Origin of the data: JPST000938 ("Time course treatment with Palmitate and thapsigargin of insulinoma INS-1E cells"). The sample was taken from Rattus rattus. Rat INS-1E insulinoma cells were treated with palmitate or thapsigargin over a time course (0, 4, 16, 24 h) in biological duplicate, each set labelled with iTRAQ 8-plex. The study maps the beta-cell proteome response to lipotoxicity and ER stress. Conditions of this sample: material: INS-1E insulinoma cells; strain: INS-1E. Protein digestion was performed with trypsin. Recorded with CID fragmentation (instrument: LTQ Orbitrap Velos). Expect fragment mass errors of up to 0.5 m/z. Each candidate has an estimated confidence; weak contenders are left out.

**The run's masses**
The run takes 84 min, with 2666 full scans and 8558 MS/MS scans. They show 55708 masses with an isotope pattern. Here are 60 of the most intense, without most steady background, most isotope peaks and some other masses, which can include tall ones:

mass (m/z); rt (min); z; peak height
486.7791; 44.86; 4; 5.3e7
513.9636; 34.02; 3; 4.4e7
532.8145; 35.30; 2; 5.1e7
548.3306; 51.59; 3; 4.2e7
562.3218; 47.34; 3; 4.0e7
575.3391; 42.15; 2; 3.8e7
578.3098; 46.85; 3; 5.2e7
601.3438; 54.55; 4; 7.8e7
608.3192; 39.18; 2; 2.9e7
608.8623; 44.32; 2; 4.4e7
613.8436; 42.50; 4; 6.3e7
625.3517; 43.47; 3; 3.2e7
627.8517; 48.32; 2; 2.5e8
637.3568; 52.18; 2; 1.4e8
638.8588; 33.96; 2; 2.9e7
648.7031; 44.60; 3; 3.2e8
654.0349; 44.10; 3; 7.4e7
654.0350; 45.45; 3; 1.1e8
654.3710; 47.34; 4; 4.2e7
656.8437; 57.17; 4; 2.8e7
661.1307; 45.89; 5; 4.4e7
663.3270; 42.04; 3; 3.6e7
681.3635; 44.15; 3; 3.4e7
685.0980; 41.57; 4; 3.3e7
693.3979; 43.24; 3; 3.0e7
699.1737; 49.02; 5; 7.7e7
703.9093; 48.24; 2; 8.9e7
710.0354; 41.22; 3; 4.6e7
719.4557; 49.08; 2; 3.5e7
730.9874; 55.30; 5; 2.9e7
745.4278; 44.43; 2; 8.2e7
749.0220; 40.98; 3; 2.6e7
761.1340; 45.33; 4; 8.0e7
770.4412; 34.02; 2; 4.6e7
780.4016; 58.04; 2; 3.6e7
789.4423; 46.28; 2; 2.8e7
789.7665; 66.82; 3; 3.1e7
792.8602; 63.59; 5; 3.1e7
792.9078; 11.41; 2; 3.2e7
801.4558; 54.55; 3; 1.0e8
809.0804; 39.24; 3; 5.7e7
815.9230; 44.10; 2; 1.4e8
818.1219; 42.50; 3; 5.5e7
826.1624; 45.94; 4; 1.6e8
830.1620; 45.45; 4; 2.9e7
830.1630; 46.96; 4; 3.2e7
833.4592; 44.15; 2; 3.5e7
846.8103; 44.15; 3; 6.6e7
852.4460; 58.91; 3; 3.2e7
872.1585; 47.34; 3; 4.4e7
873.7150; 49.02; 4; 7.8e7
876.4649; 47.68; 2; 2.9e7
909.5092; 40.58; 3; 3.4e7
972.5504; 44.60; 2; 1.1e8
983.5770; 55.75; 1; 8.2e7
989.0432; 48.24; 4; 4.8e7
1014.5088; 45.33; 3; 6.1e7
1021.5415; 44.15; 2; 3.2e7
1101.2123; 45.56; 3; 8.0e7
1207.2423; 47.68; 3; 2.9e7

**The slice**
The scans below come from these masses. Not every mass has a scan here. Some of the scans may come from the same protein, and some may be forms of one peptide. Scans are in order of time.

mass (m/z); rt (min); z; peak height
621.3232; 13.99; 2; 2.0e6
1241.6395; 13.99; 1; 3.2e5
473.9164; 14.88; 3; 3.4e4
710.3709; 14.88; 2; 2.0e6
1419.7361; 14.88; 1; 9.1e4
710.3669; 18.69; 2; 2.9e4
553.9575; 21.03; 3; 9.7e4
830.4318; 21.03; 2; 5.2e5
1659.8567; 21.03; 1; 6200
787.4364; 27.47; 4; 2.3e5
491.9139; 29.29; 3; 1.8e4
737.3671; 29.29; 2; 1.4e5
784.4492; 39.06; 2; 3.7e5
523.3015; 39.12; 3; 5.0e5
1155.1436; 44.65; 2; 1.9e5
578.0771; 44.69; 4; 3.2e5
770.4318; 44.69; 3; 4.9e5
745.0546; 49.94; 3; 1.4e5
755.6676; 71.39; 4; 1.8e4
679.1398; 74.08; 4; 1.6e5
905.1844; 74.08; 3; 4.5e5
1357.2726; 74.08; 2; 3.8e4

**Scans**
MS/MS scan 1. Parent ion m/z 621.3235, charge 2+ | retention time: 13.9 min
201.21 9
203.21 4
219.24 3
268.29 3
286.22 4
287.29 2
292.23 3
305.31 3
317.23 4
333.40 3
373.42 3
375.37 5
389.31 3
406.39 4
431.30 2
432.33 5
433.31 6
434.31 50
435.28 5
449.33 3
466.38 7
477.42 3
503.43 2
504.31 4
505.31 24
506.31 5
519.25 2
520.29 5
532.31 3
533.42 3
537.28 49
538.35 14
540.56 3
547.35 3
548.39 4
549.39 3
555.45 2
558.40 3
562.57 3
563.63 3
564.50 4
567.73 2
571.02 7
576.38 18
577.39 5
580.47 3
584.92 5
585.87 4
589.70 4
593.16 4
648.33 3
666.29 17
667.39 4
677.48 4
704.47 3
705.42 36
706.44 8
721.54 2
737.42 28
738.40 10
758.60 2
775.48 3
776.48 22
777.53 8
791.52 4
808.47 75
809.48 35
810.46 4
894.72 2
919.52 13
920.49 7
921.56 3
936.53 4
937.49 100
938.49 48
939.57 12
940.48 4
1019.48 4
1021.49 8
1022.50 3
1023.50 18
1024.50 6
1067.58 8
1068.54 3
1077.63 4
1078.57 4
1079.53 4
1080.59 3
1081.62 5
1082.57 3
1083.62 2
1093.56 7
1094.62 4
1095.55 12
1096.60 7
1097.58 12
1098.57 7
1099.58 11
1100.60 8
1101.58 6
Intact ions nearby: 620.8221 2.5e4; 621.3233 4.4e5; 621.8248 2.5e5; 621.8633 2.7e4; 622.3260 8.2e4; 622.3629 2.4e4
Leading candidate: (itraq8)-EAAEAYQR
Match confidence: confident
Peaks accounted for: y7 at 808.47; b1 at 434.31; y4 at 537.28; b4 at 705.42; y7 isotope at 809.48; y6 at 737.42; b2 at 505.31; b5 at 776.48; b3 at 576.38; y5 at 666.29; y4 isotope at 538.35; b6 at 939.57; y6 isotope at 738.40; b5 isotope at 777.53; b4 isotope at 706.44; b7 at 1067.58; y3 at 466.38; y4-17 at 520.29; b3 isotope at 577.39; b2 isotope at 506.31; b1 isotope at 435.28; y2-17 at 286.22; a1 at 406.39; a3 at 548.39; b6 isotope at 940.48; y5 isotope at 667.39; b7 isotope at 1068.54; a2 at 477.42; b3-18 at 558.40; y5-18 at 648.33

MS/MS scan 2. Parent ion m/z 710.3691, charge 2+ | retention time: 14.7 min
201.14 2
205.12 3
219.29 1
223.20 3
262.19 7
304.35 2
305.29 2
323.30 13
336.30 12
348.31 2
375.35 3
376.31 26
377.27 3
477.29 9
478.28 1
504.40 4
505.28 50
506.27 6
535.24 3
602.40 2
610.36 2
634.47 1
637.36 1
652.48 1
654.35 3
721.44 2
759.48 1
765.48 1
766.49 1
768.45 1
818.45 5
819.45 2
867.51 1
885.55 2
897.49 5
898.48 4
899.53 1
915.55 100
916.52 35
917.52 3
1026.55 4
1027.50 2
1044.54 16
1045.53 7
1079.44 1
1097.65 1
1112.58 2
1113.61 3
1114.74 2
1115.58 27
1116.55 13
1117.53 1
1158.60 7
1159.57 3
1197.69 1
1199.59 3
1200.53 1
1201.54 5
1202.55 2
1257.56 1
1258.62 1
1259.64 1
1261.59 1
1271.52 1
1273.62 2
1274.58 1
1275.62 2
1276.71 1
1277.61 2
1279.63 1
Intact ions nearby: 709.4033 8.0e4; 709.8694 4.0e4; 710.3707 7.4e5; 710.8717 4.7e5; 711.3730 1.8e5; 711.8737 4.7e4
Leading candidate: (itraq8)-AEPPSVSGESR
Match confidence: confident
Peaks accounted for: y9 at 915.55; b2 at 505.28; y9 isotope at 916.52; b1 at 376.31; y10 at 1044.54; a2 at 477.29; y2 at 262.19; b9 at 1158.60; y10 isotope at 1045.53; b2 isotope at 506.27; y8 at 818.45; y9-18 at 897.49; y10-18 at 1026.55; b9 isotope at 1159.57; b1 isotope at 377.27; y5 at 535.24; a1 at 348.31; b6 at 885.55; y8 isotope at 819.45

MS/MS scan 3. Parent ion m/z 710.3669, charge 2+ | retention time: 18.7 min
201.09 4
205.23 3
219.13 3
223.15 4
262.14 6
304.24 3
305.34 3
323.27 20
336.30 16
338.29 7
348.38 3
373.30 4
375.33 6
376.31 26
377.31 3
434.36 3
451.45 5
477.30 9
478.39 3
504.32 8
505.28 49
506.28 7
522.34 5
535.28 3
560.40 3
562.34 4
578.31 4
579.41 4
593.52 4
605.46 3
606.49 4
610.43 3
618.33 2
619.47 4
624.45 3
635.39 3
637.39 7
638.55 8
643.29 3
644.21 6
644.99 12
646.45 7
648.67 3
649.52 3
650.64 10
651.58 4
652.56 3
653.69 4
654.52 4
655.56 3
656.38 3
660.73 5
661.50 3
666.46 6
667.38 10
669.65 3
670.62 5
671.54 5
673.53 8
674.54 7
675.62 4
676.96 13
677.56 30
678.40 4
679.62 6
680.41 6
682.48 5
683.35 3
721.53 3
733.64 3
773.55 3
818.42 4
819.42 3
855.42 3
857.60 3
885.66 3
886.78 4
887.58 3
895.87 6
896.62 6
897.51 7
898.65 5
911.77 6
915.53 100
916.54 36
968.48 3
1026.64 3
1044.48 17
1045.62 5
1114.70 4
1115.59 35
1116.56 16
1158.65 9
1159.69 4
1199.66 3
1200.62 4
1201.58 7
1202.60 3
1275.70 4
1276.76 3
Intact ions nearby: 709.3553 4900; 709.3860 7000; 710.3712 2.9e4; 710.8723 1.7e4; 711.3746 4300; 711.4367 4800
The same precursor as scan 2, but 4 min later. Shared peaks include that scan's b2, b6, b9, y2, y5, y8, y9 and y10.
Leading candidate: (itraq8)-AEPPSVSGESR
Match confidence: probable
Peaks accounted for: y9 at 915.53; b2 at 505.28; y9 isotope at 916.54; b1 at 376.31; y10 at 1044.48; a2 at 477.30; b9 at 1158.65; b2 isotope at 506.28; y9-18 at 897.51; y2 at 262.14; y10 isotope at 1045.62; a4 at 671.54; y9-18 isotope at 898.65; y8 at 818.42; b9 isotope at 1159.69; a1 at 348.38; b6 at 885.66; y5 at 535.28; b1 isotope at 377.31; y8 isotope at 819.42

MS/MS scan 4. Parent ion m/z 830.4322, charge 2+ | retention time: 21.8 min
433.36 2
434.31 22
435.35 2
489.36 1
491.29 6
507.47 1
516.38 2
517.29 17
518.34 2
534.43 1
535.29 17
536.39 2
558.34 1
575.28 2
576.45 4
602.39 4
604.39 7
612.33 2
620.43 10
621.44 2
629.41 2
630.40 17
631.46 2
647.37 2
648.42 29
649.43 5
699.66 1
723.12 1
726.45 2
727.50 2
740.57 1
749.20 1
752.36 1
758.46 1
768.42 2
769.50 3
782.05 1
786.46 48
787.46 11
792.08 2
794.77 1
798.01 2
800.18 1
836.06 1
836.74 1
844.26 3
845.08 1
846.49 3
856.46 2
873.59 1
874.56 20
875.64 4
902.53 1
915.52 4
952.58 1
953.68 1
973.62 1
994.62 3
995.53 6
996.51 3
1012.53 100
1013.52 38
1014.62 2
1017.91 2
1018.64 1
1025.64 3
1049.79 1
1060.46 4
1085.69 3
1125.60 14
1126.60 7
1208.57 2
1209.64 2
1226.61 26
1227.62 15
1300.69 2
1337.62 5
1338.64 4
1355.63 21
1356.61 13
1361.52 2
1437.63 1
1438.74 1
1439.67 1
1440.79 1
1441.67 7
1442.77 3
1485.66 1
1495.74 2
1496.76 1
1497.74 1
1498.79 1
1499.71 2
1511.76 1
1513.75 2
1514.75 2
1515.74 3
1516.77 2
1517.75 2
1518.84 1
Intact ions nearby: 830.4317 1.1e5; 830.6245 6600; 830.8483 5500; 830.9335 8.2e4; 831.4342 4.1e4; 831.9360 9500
Leading candidate: (itraq8)-ETLPEPNSQGQR
Match confidence: confident
Peaks accounted for: y9 at 1012.53; y7 at 786.46; y9 isotope at 1013.52; b3 at 648.42; y11 at 1226.61; b1 at 434.31; b5 at 874.56; b2 at 535.29; b2-18 at 517.29; b3-18 at 630.40; y11 isotope at 1227.62; y10 at 1125.60; y7 isotope at 787.46; a3 at 620.43; y10 isotope at 1126.60; y9-17 at 995.53; b3 isotope at 649.43; y8 at 915.52; b5 isotope at 875.64; a5 at 846.49; y7-17 at 769.50; b7 at 1085.69; y9-17 isotope at 996.51; y9-18 at 994.62; b3-18 isotope at 631.46; b9 at 1300.69; y5 at 575.28; b5-18 at 856.46; y7-18 at 768.42; y11-17 at 1209.64; b1 isotope at 435.35; b2 isotope at 536.39

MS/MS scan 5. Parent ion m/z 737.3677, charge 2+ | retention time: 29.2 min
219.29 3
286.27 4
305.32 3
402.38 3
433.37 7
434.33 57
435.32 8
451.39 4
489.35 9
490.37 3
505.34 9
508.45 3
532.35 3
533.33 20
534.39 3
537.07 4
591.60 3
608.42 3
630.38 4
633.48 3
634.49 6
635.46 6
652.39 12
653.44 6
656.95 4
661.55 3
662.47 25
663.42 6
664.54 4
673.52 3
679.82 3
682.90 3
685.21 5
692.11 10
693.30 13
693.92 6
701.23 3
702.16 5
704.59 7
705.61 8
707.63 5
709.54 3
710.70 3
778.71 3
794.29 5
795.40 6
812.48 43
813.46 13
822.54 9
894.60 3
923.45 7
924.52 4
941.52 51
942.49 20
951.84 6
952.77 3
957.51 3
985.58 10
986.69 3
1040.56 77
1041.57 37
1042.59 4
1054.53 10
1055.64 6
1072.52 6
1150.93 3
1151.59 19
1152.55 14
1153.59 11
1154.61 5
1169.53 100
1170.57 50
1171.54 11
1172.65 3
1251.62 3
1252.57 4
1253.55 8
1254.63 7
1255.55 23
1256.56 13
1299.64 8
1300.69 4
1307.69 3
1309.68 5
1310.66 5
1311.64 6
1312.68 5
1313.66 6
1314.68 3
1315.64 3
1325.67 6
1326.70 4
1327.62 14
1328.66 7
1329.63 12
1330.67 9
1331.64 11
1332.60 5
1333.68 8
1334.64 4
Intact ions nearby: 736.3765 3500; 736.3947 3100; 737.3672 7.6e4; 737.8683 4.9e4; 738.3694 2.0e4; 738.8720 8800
Leading candidate: (itraq8)-EVEC(cam)YSVQR
Match confidence: confident
Peaks accounted for: y8 at 1040.56; b1 at 434.33; y7 at 941.52; y6 at 812.48; y8 isotope at 1041.57; b3 at 662.47; y7 isotope at 942.49; b2 at 533.33; y6 isotope at 813.46; y5 at 652.39; b6-18 at 1054.53; b5 at 985.58; b4 at 822.54; y4 at 489.35; a2 at 505.34; b8 at 1299.64; b1 isotope at 435.32; y7-18 at 923.45; b6-18 isotope at 1055.64; y6-17 at 795.40; b6 at 1072.52; b3 isotope at 663.42; y5-17 at 635.46; y5 isotope at 653.44; b8 isotope at 1300.69; y2-17 at 286.27; y3 at 402.38; b5 isotope at 986.69; b2 isotope at 534.39; y4 isotope at 490.37; a5 at 957.51

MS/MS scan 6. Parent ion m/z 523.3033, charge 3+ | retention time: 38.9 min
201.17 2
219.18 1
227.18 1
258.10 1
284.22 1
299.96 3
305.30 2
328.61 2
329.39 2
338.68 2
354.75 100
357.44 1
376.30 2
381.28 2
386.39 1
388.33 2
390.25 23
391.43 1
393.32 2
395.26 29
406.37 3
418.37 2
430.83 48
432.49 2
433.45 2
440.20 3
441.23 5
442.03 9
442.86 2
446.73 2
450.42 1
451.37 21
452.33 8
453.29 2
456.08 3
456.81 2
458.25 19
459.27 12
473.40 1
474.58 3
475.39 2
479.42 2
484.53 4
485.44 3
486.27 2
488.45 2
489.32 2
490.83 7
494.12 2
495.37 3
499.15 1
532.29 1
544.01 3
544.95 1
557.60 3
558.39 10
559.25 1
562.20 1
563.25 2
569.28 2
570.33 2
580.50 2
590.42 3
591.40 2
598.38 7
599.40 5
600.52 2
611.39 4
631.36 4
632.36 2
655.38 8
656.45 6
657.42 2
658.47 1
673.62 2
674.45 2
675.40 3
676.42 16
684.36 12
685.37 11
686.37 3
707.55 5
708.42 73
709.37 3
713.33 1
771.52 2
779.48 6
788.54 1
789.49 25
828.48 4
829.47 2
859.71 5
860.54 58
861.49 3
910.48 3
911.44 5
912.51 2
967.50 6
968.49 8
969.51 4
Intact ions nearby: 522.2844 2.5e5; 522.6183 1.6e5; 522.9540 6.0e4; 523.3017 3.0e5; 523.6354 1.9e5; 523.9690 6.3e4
Leading candidate: (itraq8)-EEIIAPC(cam)K(itraq8)
Match confidence: confident
Peaks accounted for: y3^2+ at 354.75; y3 at 708.42; b5 at 860.54; b5^2+ at 430.83; b4^2+ at 395.26; b4 at 789.49; y4^2+ at 390.25; y1 at 451.37; b3 at 676.42; y1 isotope at 452.33; y4 at 779.48; y2 at 611.39; y3 isotope at 709.37; b5 isotope at 861.49; a1 at 406.37; b2 at 563.25; b4-18 at 771.52

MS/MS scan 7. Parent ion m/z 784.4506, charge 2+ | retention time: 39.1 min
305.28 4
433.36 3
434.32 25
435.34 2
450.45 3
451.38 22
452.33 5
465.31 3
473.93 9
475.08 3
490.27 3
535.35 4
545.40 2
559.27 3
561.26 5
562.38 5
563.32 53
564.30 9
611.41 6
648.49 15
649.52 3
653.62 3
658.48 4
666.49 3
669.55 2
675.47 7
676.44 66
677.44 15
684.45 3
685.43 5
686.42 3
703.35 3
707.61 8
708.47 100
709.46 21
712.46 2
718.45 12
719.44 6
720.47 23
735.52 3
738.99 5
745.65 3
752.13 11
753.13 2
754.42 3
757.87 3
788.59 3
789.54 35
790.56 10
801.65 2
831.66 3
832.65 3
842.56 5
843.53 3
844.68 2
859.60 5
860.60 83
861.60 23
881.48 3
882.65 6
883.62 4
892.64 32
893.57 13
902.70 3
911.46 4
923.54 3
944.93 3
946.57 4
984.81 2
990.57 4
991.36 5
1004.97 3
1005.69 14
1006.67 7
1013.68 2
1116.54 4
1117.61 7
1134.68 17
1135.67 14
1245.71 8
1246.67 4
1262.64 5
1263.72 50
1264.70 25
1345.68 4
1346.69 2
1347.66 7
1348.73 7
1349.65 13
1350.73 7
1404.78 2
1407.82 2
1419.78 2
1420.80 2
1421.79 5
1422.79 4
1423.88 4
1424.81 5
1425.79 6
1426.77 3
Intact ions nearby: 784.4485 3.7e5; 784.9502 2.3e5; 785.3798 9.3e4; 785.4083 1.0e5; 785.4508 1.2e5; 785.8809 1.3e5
The same neutral mass as scan 6, at another charge and at about the same time. Shared peaks include scan 6's b2, b3, b4, b5, y1, y2 and y3.
Leading candidate: (itraq8)-EEIIAPC(cam)K(itraq8)
Match confidence: confident
Peaks accounted for: y3 at 708.47; b5 at 860.60; b3 at 676.44; b2 at 563.32; b4 at 789.54; y5 at 892.64; b1 at 434.32; b5 isotope at 861.60; y1 at 451.38; y3 isotope at 709.46; y7 at 1134.68; b3 isotope at 677.44; a3 at 648.49; y7 isotope at 1135.67; y6 at 1005.69; y5 isotope at 893.57; b4 isotope at 790.56; b2 isotope at 564.30; y6 isotope at 1006.67; b7 at 1117.61; y2 at 611.41; b5-18 at 842.56; y1 isotope at 452.33; a2 at 535.35; b3-18 at 658.48; y1-18 at 433.36; b5-18 isotope at 843.53; b1 isotope at 435.34; b2-18 at 545.40

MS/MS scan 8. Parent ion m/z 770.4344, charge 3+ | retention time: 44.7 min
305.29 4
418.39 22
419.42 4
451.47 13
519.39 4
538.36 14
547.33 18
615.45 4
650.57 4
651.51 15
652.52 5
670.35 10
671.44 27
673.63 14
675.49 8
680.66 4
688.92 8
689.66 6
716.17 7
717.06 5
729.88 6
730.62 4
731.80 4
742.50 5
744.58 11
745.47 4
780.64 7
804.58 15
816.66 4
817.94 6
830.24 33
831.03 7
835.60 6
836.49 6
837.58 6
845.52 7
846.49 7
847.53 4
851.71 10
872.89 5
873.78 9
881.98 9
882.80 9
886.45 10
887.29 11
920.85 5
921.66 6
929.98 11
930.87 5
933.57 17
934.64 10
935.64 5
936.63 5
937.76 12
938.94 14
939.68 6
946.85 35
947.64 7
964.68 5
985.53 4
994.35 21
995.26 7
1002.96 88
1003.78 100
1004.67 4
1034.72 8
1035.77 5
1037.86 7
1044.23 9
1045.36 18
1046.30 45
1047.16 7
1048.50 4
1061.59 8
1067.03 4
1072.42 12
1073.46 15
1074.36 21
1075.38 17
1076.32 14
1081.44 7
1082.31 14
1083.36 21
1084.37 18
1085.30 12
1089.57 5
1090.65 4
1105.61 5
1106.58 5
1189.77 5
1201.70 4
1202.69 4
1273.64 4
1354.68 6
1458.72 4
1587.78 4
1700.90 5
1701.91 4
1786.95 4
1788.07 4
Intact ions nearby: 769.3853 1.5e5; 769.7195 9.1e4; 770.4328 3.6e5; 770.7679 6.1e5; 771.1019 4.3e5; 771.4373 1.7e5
Leading candidate: (itraq8)-LEQEEQQRLAELSK(itraq8)
Match confidence: confident
Peaks accounted for: y13^2+ at 946.85; b11^2+ at 830.24; b1 at 418.39; b2 at 547.33; b5 at 933.57; y3 at 651.51; b4 at 804.58; y2 at 538.36; b8^2+ at 673.63; y1 at 451.47; y13-18^2+ at 937.76; y10-18^2+ at 744.58; b13^2+ at 929.98; b12^2+ at 886.45; y5 at 851.71; b5 isotope at 934.64; y12^2+ at 881.98; b6 at 1061.59; y9^2+ at 688.92; b3 at 675.49; y4 at 780.64; y11^2+ at 817.94; b9^2+ at 729.88; y3 isotope at 652.52; y6 at 964.68; b7 at 1189.77; b1 isotope at 419.42; b9 at 1458.72; a2 at 519.39

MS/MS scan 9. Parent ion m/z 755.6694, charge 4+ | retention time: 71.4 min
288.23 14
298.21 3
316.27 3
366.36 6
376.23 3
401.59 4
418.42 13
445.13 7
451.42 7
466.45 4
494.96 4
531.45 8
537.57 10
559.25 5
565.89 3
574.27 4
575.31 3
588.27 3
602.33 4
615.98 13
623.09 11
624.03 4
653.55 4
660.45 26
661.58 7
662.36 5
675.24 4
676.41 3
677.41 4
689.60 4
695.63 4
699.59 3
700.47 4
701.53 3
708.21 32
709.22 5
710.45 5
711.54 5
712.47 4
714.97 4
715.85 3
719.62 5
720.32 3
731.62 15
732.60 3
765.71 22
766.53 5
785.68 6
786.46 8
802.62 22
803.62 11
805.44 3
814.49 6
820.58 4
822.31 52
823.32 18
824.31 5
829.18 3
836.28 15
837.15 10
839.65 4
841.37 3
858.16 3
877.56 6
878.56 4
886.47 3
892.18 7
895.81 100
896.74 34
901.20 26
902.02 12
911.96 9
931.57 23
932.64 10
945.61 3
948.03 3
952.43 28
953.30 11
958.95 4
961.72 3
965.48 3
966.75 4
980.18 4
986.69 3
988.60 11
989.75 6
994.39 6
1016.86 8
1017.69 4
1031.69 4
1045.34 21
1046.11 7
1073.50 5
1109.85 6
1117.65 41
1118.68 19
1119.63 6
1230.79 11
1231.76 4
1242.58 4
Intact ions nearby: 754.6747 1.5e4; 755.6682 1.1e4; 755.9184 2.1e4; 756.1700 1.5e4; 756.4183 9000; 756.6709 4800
Leading candidate: (itraq8)-ILEAAEGEIFIDGLNVAHIGLHDLR
Match confidence: confident
Peaks accounted for: y16^2+ at 895.81; y15^2+ at 822.31; b8 at 1117.65; y13^2+ at 708.21; y17^2+ at 952.43; b3 at 660.45; b6 at 931.57; b5 at 802.62; y14^2+ at 765.71; y19^2+ at 1045.34; b8 isotope at 1118.68; b4 at 731.62; y2 at 288.23; b9^2+ at 615.98; b1 at 418.42; b7 at 988.60; b9 at 1230.79; y11^2+ at 623.09; b6 isotope at 932.64; b2 at 531.45; y18^2+ at 1016.86; b3 isotope at 661.58; b7 isotope at 989.75; y9 at 1031.69; b4 isotope at 732.60

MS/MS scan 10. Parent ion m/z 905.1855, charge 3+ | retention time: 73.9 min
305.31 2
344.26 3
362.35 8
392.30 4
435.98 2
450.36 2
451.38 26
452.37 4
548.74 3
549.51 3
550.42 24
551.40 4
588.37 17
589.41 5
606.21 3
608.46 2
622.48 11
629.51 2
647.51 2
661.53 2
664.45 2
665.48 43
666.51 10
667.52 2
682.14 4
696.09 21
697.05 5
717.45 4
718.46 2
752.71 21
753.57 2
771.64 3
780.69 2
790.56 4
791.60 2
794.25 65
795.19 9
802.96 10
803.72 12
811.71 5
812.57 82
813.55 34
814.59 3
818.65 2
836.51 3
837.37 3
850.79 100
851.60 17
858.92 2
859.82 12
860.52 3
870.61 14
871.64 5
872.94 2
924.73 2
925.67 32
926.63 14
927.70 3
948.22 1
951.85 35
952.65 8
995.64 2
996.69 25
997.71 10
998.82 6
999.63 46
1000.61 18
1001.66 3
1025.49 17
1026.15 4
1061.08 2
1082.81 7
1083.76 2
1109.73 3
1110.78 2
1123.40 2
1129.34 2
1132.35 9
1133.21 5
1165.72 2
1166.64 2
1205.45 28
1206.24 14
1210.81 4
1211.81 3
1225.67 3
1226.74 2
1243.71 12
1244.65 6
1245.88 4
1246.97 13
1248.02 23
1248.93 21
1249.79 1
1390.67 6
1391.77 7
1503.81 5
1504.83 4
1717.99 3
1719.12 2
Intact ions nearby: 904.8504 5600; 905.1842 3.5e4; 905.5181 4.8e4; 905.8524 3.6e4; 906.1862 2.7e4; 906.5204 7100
Leading candidate: (itraq8)-GPPTNVEPFFITLALFDVK(itraq8)
Match confidence: confident
Peaks accounted for: b13-18^2+ at 850.79; y4 at 812.57; b12-18^2+ at 794.25; b7 at 999.63; y3 at 665.48; b15^2+ at 951.85; y4 isotope at 813.55; y5 at 925.67; y1 at 451.38; y6 at 996.69; y2 at 550.42; b10^2+ at 696.09; b11^2+ at 752.71; b7 isotope at 1000.61; b16^2+ at 1025.49; y5 isotope at 926.63; b6 at 870.61; b9 at 1243.71; b13^2+ at 859.82; b9^2+ at 622.48; y6 isotope at 997.71; b12^2+ at 802.96; y3 isotope at 666.51; b18^2+ at 1132.35; b1 at 362.35; b17^2+ at 1082.81; b10 isotope at 1391.77; b10 at 1390.67; b9 isotope at 1244.65; b6 isotope at 871.64; b11 at 1503.81; y2 isotope at 551.40; b11 isotope at 1504.83; y1 isotope at 452.37; y8 at 1210.81; y8 isotope at 1211.81; b5 at 771.64; y7 at 1109.73; b13 at 1717.99; y3-18 at 647.51; y7 isotope at 1110.78; b13 isotope at 1719.12

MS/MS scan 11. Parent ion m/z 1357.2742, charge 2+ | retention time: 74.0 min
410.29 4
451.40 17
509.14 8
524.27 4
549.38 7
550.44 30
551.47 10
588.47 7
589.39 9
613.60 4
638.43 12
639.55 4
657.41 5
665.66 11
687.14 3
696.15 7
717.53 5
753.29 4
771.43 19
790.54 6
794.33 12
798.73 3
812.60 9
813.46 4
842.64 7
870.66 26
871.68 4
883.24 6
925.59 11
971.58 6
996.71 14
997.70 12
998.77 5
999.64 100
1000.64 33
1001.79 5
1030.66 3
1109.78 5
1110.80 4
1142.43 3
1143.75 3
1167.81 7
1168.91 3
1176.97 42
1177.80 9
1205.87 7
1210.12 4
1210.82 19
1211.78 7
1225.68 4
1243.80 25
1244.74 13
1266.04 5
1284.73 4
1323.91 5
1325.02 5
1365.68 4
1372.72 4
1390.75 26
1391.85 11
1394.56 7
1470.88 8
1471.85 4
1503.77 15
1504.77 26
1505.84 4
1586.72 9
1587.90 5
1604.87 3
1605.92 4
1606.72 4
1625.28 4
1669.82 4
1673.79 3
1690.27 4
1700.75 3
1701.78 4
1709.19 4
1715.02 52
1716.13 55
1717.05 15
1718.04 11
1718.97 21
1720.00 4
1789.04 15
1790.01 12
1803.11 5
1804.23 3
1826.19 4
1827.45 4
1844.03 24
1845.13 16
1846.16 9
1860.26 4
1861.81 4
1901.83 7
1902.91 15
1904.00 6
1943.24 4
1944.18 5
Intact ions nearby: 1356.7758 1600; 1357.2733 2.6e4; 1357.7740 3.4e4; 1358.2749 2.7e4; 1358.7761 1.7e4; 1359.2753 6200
The same neutral mass as scan 10, in a different charge state and at about the same time. The peaks in common include that scan's y1, y2, y3, y4, y5, y6, y7 and y8.
Leading candidate: (itraq8)-GPPTNVEPFFITLALFDVK(itraq8)
Match confidence: confident
Peaks accounted for: b7 at 999.64; y12 isotope at 1716.13; y12 at 1715.02; y18^2+ at 1176.97; b7 isotope at 1000.64; y2 at 550.44; b10 at 1390.75; b6 at 870.66; b9 at 1243.80; y13 at 1844.03; b5 at 771.43; y8 at 1210.82; y1 at 451.40; y13 isotope at 1845.13; b14 at 1789.04; b11 at 1503.77; y6 at 996.71; b9 isotope at 1244.74; b14 isotope at 1790.01; b10 isotope at 1391.85; b13 at 1718.04; y3 at 665.66; y5 at 925.59; y2 isotope at 551.47; y4 at 812.60; y10 at 1470.88; a6 at 842.64; y8 isotope at 1211.78; a7 at 971.58; y14 isotope at 1944.18; y7 at 1109.78; b4 at 657.41; y9 at 1323.91; y9 isotope at 1325.02; y13-18 at 1826.19; y10 isotope at 1471.85; b12 isotope at 1605.92; y14 at 1943.24; b6 isotope at 871.68; y7 isotope at 1110.80; b9-18 at 1225.68; y4 isotope at 813.46; b10-18 at 1372.72; b12 at 1604.87

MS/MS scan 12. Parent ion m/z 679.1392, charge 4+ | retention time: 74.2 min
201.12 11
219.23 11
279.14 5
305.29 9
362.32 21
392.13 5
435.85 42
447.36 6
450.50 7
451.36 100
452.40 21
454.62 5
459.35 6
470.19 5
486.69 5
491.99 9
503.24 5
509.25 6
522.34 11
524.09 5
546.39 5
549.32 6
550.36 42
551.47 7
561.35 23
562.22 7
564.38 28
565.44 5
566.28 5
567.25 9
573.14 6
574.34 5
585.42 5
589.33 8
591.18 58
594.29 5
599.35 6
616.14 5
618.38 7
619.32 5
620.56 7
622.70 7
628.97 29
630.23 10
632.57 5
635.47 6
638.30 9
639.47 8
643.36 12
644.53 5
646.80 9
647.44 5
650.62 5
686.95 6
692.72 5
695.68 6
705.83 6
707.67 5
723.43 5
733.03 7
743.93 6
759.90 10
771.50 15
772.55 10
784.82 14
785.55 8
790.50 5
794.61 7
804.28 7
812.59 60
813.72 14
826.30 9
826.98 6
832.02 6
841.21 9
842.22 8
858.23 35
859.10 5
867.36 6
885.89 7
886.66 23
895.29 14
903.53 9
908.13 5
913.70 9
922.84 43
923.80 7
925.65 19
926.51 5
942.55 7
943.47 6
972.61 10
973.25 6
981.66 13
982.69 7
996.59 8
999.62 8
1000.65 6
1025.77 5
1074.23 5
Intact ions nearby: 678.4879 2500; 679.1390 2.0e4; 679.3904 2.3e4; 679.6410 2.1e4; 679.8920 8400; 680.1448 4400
The same neutral mass as scan 11, in a different charge state and at about the same time. The peaks in common include scan 11's b5, b7, y1, y2, y4, y5 and y6.
Leading candidate: (itraq8)-GPPTNVEPFFITLALFDVK(itraq8)
Match confidence: confident
Peaks accounted for: y1 at 451.36; y4 at 812.59; y13^2+ at 922.84; b6^2+ at 435.85; y2 at 550.36; y12^2+ at 858.23; b1 at 362.32; y1 isotope at 452.40; y5 at 925.65; b5 at 771.50; b14^2+ at 895.29; y4 isotope at 813.72; b7-18 at 981.66; y13-18^2+ at 913.70; b7 at 999.62; y6 at 996.59; y2 isotope at 551.47; b7-18 isotope at 982.69; b2 at 459.35; b7 isotope at 1000.65; y3-18 at 647.44; y5 isotope at 926.51

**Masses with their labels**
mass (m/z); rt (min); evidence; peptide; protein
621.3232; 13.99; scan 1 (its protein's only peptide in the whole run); (itraq8)-EAAEAYQR; Skic3 (rests on one peptide)
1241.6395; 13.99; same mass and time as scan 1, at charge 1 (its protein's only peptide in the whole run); (itraq8)-EAAEAYQR; Skic3 (rests on one peptide)
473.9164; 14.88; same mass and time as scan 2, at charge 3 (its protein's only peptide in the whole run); (itraq8)-AEPPSVSGESR; Peg3 (rests on one peptide)
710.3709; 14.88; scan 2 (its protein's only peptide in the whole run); (itraq8)-AEPPSVSGESR; Peg3 (rests on one peptide)
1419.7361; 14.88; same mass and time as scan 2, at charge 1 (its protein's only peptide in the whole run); (itraq8)-AEPPSVSGESR; Peg3 (rests on one peptide)
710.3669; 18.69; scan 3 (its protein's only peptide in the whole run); (itraq8)-AEPPSVSGESR; Peg3 (rests on one peptide)
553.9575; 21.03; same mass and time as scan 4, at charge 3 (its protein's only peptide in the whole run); (itraq8)-ETLPEPNSQGQR; Ubl3 (rests on one peptide)
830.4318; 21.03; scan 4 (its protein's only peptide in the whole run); (itraq8)-ETLPEPNSQGQR; Ubl3 (rests on one peptide)
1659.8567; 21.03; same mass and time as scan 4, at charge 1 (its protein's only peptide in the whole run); (itraq8)-ETLPEPNSQGQR; Ubl3 (rests on one peptide)
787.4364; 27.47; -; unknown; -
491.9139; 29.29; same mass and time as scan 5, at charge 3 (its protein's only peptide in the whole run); (itraq8)-EVEC(cam)YSVQR; Kbtbd7 (rests on one peptide)
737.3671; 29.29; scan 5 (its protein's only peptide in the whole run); (itraq8)-EVEC(cam)YSVQR; Kbtbd7 (rests on one peptide)
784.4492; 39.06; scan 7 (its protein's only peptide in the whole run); (itraq8)-EEIIAPC(cam)K(itraq8); Rock2 (rests on one peptide)
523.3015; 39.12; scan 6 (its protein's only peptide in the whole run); (itraq8)-EEIIAPC(cam)K(itraq8); Rock2 (rests on one peptide)
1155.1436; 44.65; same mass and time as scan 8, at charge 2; (itraq8)-LEQEEQQRLAELSK(itraq8); Timm50
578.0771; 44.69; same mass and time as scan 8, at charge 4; (itraq8)-LEQEEQQRLAELSK(itraq8); Timm50
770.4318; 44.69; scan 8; (itraq8)-LEQEEQQRLAELSK(itraq8); Timm50
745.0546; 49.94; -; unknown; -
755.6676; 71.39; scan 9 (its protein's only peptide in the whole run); (itraq8)-ILEAAEGEIFIDGLNVAHIGLHDLR; Abcc3 (rests on one peptide)
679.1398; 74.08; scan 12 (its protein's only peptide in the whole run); (itraq8)-GPPTNVEPFFITLALFDVK(itraq8); Dock11 (rests on one peptide)
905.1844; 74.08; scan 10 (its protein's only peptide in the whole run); (itraq8)-GPPTNVEPFFITLALFDVK(itraq8); Dock11 (rests on one peptide)
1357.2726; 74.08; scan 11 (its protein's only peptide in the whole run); (itraq8)-GPPTNVEPFFITLALFDVK(itraq8); Dock11 (rests on one peptide)